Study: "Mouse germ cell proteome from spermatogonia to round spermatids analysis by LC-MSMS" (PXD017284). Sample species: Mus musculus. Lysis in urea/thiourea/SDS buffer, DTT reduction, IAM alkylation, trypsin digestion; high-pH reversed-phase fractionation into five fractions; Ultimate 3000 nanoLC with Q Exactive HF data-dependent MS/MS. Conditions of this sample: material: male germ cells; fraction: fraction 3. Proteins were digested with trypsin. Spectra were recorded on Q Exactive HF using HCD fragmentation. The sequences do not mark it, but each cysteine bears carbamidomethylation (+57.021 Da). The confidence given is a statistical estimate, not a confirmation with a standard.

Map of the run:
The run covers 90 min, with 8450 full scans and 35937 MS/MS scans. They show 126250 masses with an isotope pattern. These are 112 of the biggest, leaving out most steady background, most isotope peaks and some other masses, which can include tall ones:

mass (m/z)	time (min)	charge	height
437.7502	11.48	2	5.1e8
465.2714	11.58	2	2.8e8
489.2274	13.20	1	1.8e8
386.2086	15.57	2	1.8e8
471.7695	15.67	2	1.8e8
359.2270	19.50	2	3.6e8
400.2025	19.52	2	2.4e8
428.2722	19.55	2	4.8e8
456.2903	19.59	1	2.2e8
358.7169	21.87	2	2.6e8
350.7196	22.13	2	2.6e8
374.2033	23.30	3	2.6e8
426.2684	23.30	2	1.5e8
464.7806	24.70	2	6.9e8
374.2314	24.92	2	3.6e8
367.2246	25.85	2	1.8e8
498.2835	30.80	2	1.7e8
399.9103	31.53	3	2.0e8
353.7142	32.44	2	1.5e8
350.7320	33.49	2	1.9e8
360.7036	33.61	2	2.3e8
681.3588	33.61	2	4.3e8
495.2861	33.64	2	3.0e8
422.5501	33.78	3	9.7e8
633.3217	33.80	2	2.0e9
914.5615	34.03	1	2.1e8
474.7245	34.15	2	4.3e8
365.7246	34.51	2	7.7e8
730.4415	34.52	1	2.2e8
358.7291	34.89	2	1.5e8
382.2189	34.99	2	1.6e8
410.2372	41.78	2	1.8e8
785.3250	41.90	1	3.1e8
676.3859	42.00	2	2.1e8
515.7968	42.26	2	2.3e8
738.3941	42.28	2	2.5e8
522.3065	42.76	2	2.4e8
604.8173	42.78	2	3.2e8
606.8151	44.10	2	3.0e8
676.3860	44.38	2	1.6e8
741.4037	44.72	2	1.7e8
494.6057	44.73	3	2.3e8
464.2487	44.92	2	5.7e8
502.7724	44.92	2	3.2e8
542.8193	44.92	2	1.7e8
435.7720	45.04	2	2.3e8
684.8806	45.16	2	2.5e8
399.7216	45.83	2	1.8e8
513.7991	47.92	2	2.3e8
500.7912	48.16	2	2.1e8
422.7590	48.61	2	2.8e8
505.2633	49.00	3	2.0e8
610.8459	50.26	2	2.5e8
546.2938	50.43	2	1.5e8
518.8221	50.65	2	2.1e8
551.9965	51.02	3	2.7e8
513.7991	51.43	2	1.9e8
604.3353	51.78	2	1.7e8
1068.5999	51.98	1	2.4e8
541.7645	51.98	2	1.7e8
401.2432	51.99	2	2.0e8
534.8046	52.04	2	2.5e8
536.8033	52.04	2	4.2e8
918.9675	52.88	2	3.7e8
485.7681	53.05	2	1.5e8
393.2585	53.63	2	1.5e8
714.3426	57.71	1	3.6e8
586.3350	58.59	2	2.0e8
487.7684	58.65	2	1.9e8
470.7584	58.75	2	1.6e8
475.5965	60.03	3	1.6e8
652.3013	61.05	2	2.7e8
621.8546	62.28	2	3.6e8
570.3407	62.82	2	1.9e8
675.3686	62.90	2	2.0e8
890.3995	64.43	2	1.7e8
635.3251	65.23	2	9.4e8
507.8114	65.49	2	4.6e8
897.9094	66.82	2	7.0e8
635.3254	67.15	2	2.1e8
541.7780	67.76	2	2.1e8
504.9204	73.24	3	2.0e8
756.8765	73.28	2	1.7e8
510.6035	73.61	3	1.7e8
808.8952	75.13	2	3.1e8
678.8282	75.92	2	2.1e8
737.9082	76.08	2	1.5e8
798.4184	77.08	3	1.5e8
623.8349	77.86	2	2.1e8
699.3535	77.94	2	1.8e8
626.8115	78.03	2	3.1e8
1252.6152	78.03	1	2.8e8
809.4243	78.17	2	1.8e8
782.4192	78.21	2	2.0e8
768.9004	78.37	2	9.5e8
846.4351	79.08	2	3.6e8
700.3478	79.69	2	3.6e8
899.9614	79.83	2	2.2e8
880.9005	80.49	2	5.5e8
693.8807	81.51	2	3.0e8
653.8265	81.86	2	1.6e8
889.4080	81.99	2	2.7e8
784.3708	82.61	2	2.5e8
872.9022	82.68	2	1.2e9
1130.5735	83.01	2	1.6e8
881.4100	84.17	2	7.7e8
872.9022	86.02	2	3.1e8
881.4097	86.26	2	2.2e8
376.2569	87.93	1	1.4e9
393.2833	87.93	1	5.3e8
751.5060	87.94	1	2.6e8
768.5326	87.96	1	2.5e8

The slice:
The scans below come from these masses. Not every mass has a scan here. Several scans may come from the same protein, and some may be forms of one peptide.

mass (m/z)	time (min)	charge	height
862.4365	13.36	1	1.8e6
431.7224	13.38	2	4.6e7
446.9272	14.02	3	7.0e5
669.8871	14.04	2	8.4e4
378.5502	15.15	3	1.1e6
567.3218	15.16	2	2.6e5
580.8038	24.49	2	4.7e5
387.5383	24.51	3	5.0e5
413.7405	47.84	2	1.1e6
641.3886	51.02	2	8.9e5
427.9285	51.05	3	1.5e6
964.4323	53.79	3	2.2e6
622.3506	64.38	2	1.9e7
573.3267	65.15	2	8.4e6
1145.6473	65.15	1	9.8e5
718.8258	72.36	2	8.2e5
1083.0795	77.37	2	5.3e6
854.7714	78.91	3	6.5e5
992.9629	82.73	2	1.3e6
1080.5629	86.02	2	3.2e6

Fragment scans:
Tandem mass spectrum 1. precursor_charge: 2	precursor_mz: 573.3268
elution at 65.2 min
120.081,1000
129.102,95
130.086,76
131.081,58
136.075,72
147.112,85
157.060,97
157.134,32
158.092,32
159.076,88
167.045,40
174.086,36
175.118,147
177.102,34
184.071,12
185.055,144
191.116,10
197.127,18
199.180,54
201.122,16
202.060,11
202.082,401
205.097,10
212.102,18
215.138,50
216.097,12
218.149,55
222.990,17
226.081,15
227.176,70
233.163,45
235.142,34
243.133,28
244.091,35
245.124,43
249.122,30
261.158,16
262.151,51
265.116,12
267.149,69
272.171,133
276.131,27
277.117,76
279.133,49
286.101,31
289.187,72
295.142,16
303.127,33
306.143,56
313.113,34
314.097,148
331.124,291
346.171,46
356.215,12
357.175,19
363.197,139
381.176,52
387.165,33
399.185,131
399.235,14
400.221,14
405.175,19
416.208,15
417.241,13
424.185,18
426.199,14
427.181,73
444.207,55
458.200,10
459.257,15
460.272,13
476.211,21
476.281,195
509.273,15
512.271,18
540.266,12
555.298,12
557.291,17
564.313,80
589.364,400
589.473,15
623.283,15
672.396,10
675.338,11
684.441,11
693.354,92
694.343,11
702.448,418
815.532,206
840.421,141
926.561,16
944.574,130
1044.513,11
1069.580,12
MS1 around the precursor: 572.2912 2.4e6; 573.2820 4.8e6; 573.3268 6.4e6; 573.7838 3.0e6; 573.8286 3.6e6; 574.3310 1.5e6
Annotation:
* 158.092 = y1-NH3
* 174.086 = a2
* 175.118 = y1
* 184.071 = b2-H2O
* 185.055 = b2-NH3
* 197.127 = int LT-H2O
* 199.180 = int LL-CO
* 202.082 = b2
* 215.138 = int LT
* 216.097 = int NE-CO
* 226.081 = int NE-H2O
* 227.176 = int LL
* 243.133 = int EL
* 244.091 = int NE
* 245.124 = y2-NH3
* 262.151 = y2
* 303.127 = a3
* 313.113 = b3-H2O
* 314.097 = b3-NH3
* 331.124 = b3
* 346.171 = y3-NH3
* 356.215 = int ELL
* 357.175 = int NEL
* 363.197 = y3
* 426.199 = b4-H2O
* 427.181 = b4-NH3
* 444.207 = b4
* 459.257 = y4-NH3
* 476.281 = y4
* 540.266 = b5-NH3
* 557.291 = b5
* 589.364 = y5
* 684.441 = y6-H2O
* 702.448 = y6
* 815.532 = y7
* 926.561 = y8-H2O
* 944.574 = y8
Candidate sequences:
  SNELLLLTSR (almost certain)
Source protein: Mitochondrial protein C2orf69 homolog (Q9D9H8)
Probably mixed in: TGFFEFQAAK, 2+, precursor 573.28. Ions: y1 147.112, b2 159.076, y2 218.149, y3 289.187, b3 306.143, y4 417.241, y5 564.313, y6 693.354, y7 840.421, y9 1044.513

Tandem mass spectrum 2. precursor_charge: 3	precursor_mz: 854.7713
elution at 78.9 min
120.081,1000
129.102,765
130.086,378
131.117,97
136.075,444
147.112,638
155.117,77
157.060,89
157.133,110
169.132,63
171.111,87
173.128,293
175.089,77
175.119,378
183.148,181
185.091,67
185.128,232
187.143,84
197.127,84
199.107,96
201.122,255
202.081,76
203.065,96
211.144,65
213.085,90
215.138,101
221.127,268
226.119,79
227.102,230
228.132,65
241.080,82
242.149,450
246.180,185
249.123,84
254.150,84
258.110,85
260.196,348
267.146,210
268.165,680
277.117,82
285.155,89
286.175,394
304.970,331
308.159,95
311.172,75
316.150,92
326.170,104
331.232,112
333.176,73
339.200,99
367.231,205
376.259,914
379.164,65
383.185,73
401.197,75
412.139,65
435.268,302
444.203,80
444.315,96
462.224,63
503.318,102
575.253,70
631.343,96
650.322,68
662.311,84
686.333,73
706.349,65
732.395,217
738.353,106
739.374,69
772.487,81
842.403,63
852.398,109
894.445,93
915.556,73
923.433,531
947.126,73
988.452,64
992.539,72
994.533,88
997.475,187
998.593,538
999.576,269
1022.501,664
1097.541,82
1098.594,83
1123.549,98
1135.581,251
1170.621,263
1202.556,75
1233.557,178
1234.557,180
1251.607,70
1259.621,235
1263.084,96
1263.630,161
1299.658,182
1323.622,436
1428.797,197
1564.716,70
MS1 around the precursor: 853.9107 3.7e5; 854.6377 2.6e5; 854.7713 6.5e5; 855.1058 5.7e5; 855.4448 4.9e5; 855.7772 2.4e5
Annotation:
* 129.102 = y1-H2O
* 130.086 = y1-NH3
* 147.112 = y1
* 175.089 = a2
* 242.149 = int AAV
* 260.196 = y2
* 285.155 = int NAV
* 331.232 = y3
* 444.315 = y4
* 462.224 = b9(2+)
* 738.353 = b7
* 772.487 = y7
* 852.398 = b8
* 923.433 = b9
* 998.593 = y9
* 1022.501 = b10
* 1135.581 = b11
* 1170.621 = y11
* 1263.630 = b12
* 1299.658 = y12
* 1564.716 = b15
Candidate sequences:
  MAAVDHINAVLQEGDPENTLLALK (almost certain)
Source protein: Ras GTPase-activating-like protein IQGAP2 (Iqgap2, Q3UQ44)

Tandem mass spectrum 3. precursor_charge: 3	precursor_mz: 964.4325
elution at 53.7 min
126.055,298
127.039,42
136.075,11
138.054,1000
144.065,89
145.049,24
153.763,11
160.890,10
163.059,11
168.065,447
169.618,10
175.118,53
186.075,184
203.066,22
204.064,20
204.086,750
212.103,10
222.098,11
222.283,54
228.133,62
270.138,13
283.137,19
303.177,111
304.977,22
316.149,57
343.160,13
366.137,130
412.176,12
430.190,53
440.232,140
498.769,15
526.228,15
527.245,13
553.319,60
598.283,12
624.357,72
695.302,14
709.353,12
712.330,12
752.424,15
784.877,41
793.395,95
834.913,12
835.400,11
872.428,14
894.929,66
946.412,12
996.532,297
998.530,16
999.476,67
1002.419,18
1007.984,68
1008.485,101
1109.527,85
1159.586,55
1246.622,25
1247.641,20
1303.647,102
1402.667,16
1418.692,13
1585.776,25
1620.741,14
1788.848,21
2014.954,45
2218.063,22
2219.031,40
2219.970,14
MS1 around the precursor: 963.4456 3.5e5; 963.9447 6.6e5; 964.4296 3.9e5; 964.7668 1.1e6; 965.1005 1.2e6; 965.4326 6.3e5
Annotation:
* 136.075 = immonium Y
* 138.054 = ox HexNAc fragment
* 144.065 = ox HexNAc fragment
* 168.065 = ox HexNAc-2H2O
* 175.118 = y1
* 186.075 = ox HexNAc-H2O
* 203.066 = b2
* 204.086 = ox HexNAc
* 212.103 = int NP
* 228.133 = int LN
* 283.137 = int NPA
* 303.177 = y2
* 316.149 = b3
* 343.160 = int DLN
* 366.137 = ox HexHexNAc
* 412.176 = b4-H2O
* 430.190 = b4
* 440.232 = y3
* 498.769 = y8(2+)
* 527.245 = b5
* 553.319 = y4
* 598.283 = b6
* 624.357 = y5
* 695.302 = b7-NH3
* 709.353 = y12(2+)
* 712.330 = b7
* 752.424 = y6
* 784.877 = y14-NH3(2+)
* 793.395 = y14(2+)
* 996.532 = y8
* 1002.419 = b10-NH3
* 1007.984 = Y0(2+)
* 1008.485 = Y0(2+) 13C
* 1109.527 = Y1(2+)
* 1159.586 = y9
* 1246.622 = y10
* 1303.647 = y11
* 1585.776 = y14
* 2014.954 = Y0
* 2218.063 = Y1
Candidate sequences:
  SDLNPANGSYPFQALHQR, glycosylated (about 876 Da of glycan, composition uncertain) (highly likely)
Source protein: Putative phospholipase B-like 2 (Plbd2, Q3TCN2)

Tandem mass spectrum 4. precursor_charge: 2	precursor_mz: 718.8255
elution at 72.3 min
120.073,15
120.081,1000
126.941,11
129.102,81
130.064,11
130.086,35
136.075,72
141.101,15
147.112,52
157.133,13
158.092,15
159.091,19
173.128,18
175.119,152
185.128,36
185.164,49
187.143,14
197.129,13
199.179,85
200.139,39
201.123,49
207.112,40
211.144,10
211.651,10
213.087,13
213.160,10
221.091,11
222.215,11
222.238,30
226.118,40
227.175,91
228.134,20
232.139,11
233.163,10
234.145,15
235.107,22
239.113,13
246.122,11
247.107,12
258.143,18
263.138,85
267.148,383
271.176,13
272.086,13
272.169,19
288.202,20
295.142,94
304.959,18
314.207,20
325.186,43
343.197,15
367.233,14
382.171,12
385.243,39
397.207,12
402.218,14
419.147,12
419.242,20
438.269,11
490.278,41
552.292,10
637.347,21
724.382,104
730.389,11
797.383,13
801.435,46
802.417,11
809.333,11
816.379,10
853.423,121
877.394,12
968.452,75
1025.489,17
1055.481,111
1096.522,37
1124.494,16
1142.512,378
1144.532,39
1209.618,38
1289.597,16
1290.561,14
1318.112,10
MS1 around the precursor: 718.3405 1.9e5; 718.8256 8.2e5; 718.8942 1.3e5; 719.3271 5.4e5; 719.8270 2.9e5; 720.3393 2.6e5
Annotation:
* 120.081 = immonium F
* 158.092 = y1-NH3
* 175.119 = y1
* 207.112 = int FS-CO
* 235.107 = int FS
* 267.148 = a2
* 271.176 = y2-NH3
* 288.202 = y2
* 295.142 = b2
* 382.171 = b3
* 402.218 = y3-NH3
* 419.242 = y3
* 490.278 = y4
* 637.347 = y5
* 724.382 = y6
* 853.423 = y7
* 968.452 = y8
* 1055.481 = y9
* 1124.494 = y10-H2O
* 1142.512 = y10
* 1289.597 = y11
Candidate sequences:
  FFSSDESFAMIR (almost certain)
Source protein: Succinyl-CoA:3-ketoacid coenzyme A transferase 1, mitochondrial (Oxct1, Q9D0K2)

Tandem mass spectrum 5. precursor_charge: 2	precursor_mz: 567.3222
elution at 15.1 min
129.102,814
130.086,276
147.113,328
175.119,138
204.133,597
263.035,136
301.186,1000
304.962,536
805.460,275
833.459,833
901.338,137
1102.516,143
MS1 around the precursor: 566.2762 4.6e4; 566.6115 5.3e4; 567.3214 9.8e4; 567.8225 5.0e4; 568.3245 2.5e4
Annotation:
* 129.102 = y1-H2O
* 130.086 = y1-NH3
* 147.113 = y1
* 204.133 = y2
* 301.186 = y3
* 833.459 = b7
Candidate sequences:
  LSHRPLEPGK (highly likely)
Source protein: Chromodomain Y-like protein 2 (Cdyl2, Q9D5D8)

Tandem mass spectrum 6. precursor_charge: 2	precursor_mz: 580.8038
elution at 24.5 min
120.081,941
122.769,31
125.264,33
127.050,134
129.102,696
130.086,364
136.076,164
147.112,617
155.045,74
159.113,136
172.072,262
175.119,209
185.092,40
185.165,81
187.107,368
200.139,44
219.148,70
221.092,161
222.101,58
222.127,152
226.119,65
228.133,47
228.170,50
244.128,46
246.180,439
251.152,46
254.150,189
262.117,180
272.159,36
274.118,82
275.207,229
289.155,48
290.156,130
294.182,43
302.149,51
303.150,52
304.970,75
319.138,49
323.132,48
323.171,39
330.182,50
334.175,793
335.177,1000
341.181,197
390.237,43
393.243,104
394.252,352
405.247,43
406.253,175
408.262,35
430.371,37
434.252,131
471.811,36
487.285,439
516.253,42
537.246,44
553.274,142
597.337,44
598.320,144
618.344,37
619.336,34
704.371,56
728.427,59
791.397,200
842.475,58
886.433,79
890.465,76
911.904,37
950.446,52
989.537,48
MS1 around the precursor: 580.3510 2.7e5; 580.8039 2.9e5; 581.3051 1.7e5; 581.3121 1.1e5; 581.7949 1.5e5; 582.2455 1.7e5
Annotation:
* 120.081 = immonium F
* 129.102 = y1-H2O
* 130.086 = y1-NH3
* 147.112 = y1
* 155.045 = b2-NH3
* 172.072 = b2
* 275.207 = y2
* 319.138 = b3
* 341.181 = int PN[+0.9840]K
* 390.237 = y3
* 487.285 = y4
* 598.320 = y5-NH3
* 728.427 = y6
* 842.475 = y7
* 989.537 = y8
Candidate sequences:
  GNFNIQPN[+0.9840]KK (almost certain)
Source protein: NADH-cytochrome b5 reductase 1 (Cyb5r1, Q9DB73)

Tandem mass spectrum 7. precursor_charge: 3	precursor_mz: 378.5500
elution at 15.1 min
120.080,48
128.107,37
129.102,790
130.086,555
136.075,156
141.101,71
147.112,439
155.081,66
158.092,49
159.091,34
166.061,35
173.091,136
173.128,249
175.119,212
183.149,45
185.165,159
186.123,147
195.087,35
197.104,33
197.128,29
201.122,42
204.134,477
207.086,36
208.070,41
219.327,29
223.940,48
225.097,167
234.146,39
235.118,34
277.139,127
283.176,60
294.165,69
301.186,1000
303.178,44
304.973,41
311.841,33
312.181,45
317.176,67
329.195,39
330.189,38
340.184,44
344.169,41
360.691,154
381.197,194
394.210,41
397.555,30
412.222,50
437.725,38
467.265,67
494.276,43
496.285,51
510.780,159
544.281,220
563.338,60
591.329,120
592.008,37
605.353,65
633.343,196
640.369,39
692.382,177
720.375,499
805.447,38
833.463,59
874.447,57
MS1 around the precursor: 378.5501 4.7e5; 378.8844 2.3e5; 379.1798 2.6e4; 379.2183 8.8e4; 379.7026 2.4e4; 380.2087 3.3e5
The same neutral mass as scan 5, at another charge and at about the same time. The peaks in common include scan 5's b7, y1, y2 and y3.
Annotation:
* 129.102 = y1-H2O
* 130.086 = y1-NH3
* 147.112 = y1
* 173.128 = a2
* 186.123 = y2-H2O
* 201.122 = b2
* 204.134 = y2
* 283.176 = y3-H2O
* 301.186 = y3
* 340.184 = int PLE
* 381.197 = int SHR
* 412.222 = y4-H2O
* 467.265 = y8(2+)
* 494.276 = b4
* 496.285 = int RPLE
* 510.780 = y9(2+)
* 563.338 = a5
* 591.329 = b5
* 640.369 = y6
* 833.463 = b7
Candidate sequences:
  LSHRPLEPGK (highly likely)
Source protein: Chromodomain Y-like protein 2 (Cdyl2, Q9D5D8)

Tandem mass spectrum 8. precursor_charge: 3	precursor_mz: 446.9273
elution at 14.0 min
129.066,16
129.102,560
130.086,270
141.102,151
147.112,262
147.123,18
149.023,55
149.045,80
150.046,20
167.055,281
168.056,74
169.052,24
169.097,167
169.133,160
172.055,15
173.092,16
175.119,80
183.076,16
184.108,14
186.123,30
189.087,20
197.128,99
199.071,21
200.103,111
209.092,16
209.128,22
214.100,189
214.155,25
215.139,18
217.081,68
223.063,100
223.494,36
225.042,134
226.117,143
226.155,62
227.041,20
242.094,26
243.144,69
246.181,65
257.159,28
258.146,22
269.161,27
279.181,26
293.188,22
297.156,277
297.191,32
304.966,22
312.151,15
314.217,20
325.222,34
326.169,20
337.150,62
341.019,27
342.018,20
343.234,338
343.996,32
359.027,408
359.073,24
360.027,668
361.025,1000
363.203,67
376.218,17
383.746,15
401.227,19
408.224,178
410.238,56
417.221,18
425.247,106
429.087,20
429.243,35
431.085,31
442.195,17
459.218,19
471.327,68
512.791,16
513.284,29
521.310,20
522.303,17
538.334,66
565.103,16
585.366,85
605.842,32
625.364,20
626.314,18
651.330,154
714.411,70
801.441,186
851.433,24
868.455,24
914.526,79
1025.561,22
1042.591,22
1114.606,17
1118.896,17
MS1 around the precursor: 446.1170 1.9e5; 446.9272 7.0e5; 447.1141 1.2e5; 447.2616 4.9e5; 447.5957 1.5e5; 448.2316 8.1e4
Annotation:
* 129.102 = y1-H2O
* 130.086 = y1-NH3
* 147.112 = y1
* 209.128 = b2-NH3
* 226.155 = b2
* 246.181 = y2
* 279.181 = b3-H2O
* 293.188 = y5(2+)
* 297.156 = int PAQ
* 297.191 = b3
* 325.222 = y3-H2O
* 343.234 = y3
* 401.227 = y7(2+)
* 408.224 = b4-NH3
* 410.238 = int PAQL
* 425.247 = b4
* 459.218 = int SENK
* 471.327 = y4
* 512.791 = y9-H2O(2+)
* 513.284 = y9-NH3(2+)
* 521.310 = b5-NH3
* 538.334 = b5
* 585.366 = y5
* 605.842 = y11(2+)
* 625.364 = b6
* 626.314 = int PAQLSE
* 714.411 = y6
* 801.441 = y7
* 851.433 = b8-NH3
* 868.455 = b8
* 914.526 = y8
* 1025.561 = y9-NH3
* 1042.591 = y9
Candidate sequences:
  KPAQLSENKPVK (almost certain)
Source protein: NK-tumor recognition protein (Nktr, P30415)

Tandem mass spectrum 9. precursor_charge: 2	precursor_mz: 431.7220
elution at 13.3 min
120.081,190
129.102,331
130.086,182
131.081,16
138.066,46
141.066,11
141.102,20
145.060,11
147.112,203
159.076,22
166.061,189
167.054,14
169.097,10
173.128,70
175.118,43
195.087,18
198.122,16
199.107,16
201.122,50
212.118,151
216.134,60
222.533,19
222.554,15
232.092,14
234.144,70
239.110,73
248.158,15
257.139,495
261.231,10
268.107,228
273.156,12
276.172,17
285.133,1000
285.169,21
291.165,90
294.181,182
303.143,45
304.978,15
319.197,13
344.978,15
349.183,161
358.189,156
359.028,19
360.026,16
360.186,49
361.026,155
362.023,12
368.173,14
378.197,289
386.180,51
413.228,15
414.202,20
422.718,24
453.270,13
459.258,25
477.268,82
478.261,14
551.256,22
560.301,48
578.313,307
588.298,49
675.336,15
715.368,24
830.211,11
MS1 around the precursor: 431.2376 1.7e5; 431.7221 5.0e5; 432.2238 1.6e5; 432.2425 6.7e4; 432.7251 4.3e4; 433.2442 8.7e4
Annotation:
* 120.081 = immonium F
* 129.102 = y1-H2O
* 130.086 = y1-NH3
* 145.060 = int SG
* 147.112 = y1
* 173.128 = int TV-CO
* 201.122 = int TV
* 216.134 = y2-H2O
* 232.092 = int SGS
* 234.144 = y2
* 257.139 = a2
* 273.156 = y3-H2O
* 285.133 = b2
* 291.165 = y3
* 349.183 = y7-H2O(2+)
* 358.189 = y7(2+)
* 360.186 = y4-H2O
* 368.173 = b3-H2O
* 378.197 = y4
* 386.180 = b3
* 422.718 = precursor-H2O(2+)
* 459.258 = y5-H2O
* 477.268 = y5
* 560.301 = y6-H2O
* 578.313 = y6
* 715.368 = y7
Candidate sequences:
  FHTVSGSK (almost certain)
Source protein: Heterogeneous nuclear ribonucleoprotein A/B (Hnrnpab, Q99020)

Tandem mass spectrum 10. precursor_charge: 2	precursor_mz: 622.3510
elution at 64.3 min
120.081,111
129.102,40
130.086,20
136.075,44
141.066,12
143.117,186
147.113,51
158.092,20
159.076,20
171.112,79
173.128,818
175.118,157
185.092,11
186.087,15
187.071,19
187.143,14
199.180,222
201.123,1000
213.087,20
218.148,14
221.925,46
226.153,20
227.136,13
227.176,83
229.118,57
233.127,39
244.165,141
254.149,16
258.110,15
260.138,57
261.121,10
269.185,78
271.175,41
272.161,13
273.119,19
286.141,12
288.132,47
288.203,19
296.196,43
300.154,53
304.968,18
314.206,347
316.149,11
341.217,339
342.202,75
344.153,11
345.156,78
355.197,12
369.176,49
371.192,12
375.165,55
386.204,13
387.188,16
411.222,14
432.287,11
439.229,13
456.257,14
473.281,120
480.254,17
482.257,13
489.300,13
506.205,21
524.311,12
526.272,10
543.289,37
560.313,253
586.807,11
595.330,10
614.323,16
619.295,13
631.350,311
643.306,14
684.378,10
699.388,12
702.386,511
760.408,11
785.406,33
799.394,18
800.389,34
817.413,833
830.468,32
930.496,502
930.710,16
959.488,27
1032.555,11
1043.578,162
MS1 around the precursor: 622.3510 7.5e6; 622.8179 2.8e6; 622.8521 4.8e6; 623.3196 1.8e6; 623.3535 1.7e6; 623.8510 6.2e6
Annotation:
* 141.066 = int AS-H2O
* 158.092 = y1-NH3
* 159.076 = int AS
* 173.128 = a2
* 175.118 = y1
* 186.087 = int GQ
* 187.071 = int DA
* 199.180 = int LL-CO
* 201.123 = b2
* 227.176 = int LL
* 229.118 = int LD
* 271.175 = y2-NH3
* 273.119 = int SGQ
* 288.203 = y2
* 296.196 = b3-H2O
* 300.154 = int LDA
* 314.206 = b3
* 342.202 = int LLD
* 344.153 = int ASGQ
* 371.192 = int LDAA
* 386.204 = int SGQL
* 456.257 = y4-NH3
* 473.281 = y4
* 524.311 = b5-H2O
* 543.289 = y5-NH3
* 560.313 = y5
* 614.323 = y6-NH3
* 631.350 = y6
* 684.378 = y7-H2O
* 702.386 = y7
* 800.389 = y8-NH3
* 817.413 = y8
* 930.496 = y9
* 1043.578 = y10
Candidate sequences:
  SLLLDAASGQLR (almost certain)
Source protein: Putative phospholipase B-like 2 (Plbd2, Q3TCN2)

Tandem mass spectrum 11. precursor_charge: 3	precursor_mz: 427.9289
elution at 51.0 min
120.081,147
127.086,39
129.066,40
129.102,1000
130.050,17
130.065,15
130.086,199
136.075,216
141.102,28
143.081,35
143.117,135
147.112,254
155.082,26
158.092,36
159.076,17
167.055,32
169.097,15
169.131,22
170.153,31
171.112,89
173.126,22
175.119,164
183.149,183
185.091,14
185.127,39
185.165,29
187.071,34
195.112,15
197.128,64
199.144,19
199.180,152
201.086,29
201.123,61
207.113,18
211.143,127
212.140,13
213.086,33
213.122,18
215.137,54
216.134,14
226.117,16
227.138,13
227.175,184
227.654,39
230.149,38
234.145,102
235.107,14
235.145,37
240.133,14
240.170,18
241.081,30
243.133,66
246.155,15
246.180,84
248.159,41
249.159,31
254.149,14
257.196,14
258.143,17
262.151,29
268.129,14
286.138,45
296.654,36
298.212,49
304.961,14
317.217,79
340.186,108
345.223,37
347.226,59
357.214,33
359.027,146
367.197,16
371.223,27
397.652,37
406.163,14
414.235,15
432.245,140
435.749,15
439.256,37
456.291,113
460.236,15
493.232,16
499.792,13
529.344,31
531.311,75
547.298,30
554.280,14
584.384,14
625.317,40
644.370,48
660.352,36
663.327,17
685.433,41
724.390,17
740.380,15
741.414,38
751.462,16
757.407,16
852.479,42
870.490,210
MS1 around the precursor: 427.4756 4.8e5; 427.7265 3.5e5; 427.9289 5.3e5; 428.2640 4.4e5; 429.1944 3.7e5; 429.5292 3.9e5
Annotation:
* 129.102 = y1-H2O
* 130.086 = y1-NH3
* 143.117 = a2
* 147.112 = y1
* 171.112 = b2
* 246.180 = y2
* 286.138 = int VN[+0.9840]A
* 317.217 = y3
* 340.186 = int PLE
* 414.235 = y4-H2O
* 432.245 = y4
* 435.749 = y8(2+)
* 439.256 = int PLEV
* 499.792 = y9(2+)
* 531.311 = y5
* 554.280 = int PLEVN[+0.9840]
* 625.317 = int PLEVN[+0.9840]A
* 660.352 = y6
* 751.462 = b7
* 852.479 = y8-H2O
* 870.490 = y8
Candidate sequences:
  LGLKPLEVN[+0.9840]AVK (almost certain)
Source protein: U4/U6.U5 tri-snRNP-associated protein 1 (Sart1, Q9Z315)

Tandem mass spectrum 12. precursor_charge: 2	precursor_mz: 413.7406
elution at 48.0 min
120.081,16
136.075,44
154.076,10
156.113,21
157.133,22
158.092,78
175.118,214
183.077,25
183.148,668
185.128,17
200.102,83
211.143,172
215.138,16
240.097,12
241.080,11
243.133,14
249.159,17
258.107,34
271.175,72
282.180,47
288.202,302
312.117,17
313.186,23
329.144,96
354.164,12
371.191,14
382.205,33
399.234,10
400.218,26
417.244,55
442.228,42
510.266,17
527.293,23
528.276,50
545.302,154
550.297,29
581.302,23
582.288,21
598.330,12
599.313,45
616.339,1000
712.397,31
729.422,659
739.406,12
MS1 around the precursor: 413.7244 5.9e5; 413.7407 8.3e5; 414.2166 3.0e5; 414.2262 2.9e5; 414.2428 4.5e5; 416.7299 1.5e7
Annotation:
* 158.092 = y1-NH3
* 175.118 = y1
* 271.175 = y2-NH3
* 288.202 = y2
* 313.186 = b3
* 399.234 = y3-H2O
* 400.218 = y3-NH3
* 417.244 = y3
Candidate sequences:
  KSPPELR (highly likely)
Source protein: NADH-cytochrome b5 reductase 1 (Cyb5r1, Q9DB73)

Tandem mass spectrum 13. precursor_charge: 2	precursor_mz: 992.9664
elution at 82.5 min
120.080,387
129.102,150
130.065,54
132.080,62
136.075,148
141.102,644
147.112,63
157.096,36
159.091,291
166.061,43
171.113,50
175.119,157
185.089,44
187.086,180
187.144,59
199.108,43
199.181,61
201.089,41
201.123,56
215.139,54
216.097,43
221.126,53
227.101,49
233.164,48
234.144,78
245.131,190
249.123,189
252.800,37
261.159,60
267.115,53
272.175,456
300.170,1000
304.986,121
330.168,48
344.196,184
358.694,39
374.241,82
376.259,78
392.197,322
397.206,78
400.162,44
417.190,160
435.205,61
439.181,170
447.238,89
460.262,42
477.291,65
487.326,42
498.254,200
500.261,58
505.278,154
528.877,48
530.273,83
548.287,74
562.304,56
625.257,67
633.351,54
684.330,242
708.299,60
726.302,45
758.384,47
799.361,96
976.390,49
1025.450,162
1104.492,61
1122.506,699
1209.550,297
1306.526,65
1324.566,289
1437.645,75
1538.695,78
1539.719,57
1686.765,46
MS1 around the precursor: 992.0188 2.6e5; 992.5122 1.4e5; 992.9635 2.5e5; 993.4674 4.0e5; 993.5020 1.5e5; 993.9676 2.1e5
Annotation:
* 120.080 = immonium F
* 129.102 = y1-H2O
* 136.075 = immonium Y
* 147.112 = y1
* 157.096 = int SP-CO
* 159.091 = immonium W
* 185.089 = int SP
* 187.144 = int TL-CO
* 199.108 = int PE-CO
* 215.139 = int TL
* 221.126 = int FT-CO
* 227.101 = int PE
* 234.144 = y2
* 249.123 = int FT
* 272.175 = a2
* 300.170 = b2
* 397.206 = y3
* 417.190 = int WFT-H2O
* 435.205 = int WFT
* 439.181 = int PPED
* 447.238 = b3
* 498.254 = y4
* 530.273 = b4-H2O
* 548.287 = b4
* 625.257 = int PPEDW
* 684.330 = y5
* 726.302 = int PPEDWT
* 758.384 = b6-H2O
* 799.361 = y6
* 1025.450 = y8
* 1104.492 = y9-H2O
* 1122.506 = y9
* 1324.566 = y11
* 1437.645 = y12
* 1538.695 = y13
Candidate sequences:
  LWFTLDSPPEDWTYSK (almost certain)
Source protein: NADH-cytochrome b5 reductase 1 (Cyb5r1, Q9DB73)

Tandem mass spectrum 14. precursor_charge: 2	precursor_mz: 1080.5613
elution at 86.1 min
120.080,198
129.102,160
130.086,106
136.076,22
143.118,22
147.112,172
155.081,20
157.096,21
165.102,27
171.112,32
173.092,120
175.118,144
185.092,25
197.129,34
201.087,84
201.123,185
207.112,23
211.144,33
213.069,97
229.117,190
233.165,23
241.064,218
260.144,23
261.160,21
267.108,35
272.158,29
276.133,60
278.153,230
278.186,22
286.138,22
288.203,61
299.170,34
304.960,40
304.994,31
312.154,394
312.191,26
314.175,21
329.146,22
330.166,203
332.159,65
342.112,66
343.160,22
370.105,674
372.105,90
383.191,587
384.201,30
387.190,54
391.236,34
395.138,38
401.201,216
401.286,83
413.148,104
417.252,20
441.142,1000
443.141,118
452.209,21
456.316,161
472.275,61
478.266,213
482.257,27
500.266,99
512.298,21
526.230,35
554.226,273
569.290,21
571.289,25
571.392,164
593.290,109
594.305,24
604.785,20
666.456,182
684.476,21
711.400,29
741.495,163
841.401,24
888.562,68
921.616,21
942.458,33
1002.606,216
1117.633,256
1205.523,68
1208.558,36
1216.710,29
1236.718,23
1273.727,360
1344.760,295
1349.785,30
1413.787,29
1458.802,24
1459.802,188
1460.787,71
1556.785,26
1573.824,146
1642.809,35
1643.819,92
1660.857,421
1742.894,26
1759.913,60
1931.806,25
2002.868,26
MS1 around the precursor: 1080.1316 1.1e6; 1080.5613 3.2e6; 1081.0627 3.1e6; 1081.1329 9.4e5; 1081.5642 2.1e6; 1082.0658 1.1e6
Annotation:
* 120.080 = immonium F
* 129.102 = int GV-CO
* 143.118 = int AV-CO
* 155.081 = int TA-H2O
* 157.096 = int GV
* 171.112 = int AV
* 173.092 = int TA
* 175.118 = y1
* 201.123 = a2
* 229.117 = b2
* 272.158 = int TAV
* 288.203 = y2
* 312.154 = b3-H2O
* 329.146 = int VDN
* 330.166 = b3
* 343.160 = int N[+0.9840]AGV
* 383.191 = b4-H2O
* 401.201 = b4
* 401.286 = y3
* 472.275 = a5
* 482.257 = b5-H2O
* 500.266 = b5
* 569.290 = b6-H2O
* 571.392 = y5
* 684.476 = y6
* 741.495 = y7
* 888.562 = y8
* 1002.606 = y9
* 1117.633 = y10
* 1216.710 = y11
* 1273.727 = y12
* 1344.760 = y13
* 1556.785 = y15-NH3
* 1573.824 = y15
* 1643.819 = y16-NH3
* 1660.857 = y16
* 1742.894 = y17-NH3
* 1759.913 = y17
Candidate sequences:
  DLTAVSNN[+0.9840]AGVDNFGLGLLLR (more likely than not)
  DLTAVSN[+0.9840]NAGVDNFGLGLLLR (less likely)
Source protein: Succinyl-CoA:3-ketoacid coenzyme A transferase 1, mitochondrial (Oxct1, Q9D0K2)

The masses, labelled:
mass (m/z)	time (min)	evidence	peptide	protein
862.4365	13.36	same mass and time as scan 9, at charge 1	FHTVSGSK	Hnrnpab
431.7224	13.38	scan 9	FHTVSGSK	Hnrnpab
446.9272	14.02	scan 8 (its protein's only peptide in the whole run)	KPAQLSENKPVK	Nktr (rests on one peptide)
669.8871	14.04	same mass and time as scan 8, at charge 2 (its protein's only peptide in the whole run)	KPAQLSENKPVK	Nktr (rests on one peptide)
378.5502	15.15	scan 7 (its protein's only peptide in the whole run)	LSHRPLEPGK	Cdyl2 (rests on one peptide)
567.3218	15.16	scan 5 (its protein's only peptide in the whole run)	LSHRPLEPGK	Cdyl2 (rests on one peptide)
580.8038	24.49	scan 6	GNFNIQPN[+0.9840]KK	Cyb5r1
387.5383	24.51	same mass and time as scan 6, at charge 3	GNFNIQPN[+0.9840]KK	Cyb5r1
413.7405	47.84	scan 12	KSPPELR	Cyb5r1
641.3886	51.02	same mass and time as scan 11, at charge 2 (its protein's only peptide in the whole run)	LGLKPLEVN[+0.9840]AVK	Sart1 (rests on one peptide)
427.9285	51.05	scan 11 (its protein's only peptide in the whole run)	LGLKPLEVN[+0.9840]AVK	Sart1 (rests on one peptide)
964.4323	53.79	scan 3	SDLNPANGSYPFQALHQR plus an N-glycan near 876 Da; its composition is open	Plbd2
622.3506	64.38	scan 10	SLLLDAASGQLR	Plbd2
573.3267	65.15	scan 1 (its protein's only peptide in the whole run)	SNELLLLTSR	Mitochondrial protein C2orf69 homolog (Q9D9H8) (rests on one peptide)
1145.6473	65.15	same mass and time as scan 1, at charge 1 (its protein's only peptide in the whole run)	SNELLLLTSR	Mitochondrial protein C2orf69 homolog (Q9D9H8) (rests on one peptide)
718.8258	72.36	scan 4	FFSSDESFAMIR	Oxct1
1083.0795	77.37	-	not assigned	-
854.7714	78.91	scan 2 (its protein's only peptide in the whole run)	MAAVDHINAVLQEGDPENTLLALK	Iqgap2 (rests on one peptide)
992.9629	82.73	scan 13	LWFTLDSPPEDWTYSK	Cyb5r1
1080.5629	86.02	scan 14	DLTAVSNN[+0.9840]AGVDNFGLGLLLR (site uncertain)	Oxct1

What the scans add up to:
- Scans 3 and 10: 2 peptides of Putative phospholipase B-like 2 (Plbd2, Q3TCN2). These scans cover residues 68-79 and 514-531 of its 594 residues.
- Scans 4 and 14: 2 peptides of Succinyl-CoA:3-ketoacid coenzyme A transferase 1, mitochondrial (Oxct1, Q9D0K2). These scans cover residues 84-104 and 379-390 of its 520 residues.
- Scans 6, 12 and 13: 3 peptides of NADH-cytochrome b5 reductase 1 (Cyb5r1, Q9DB73). These scans cover residues 159-174 and 239-254 of its 305 residues.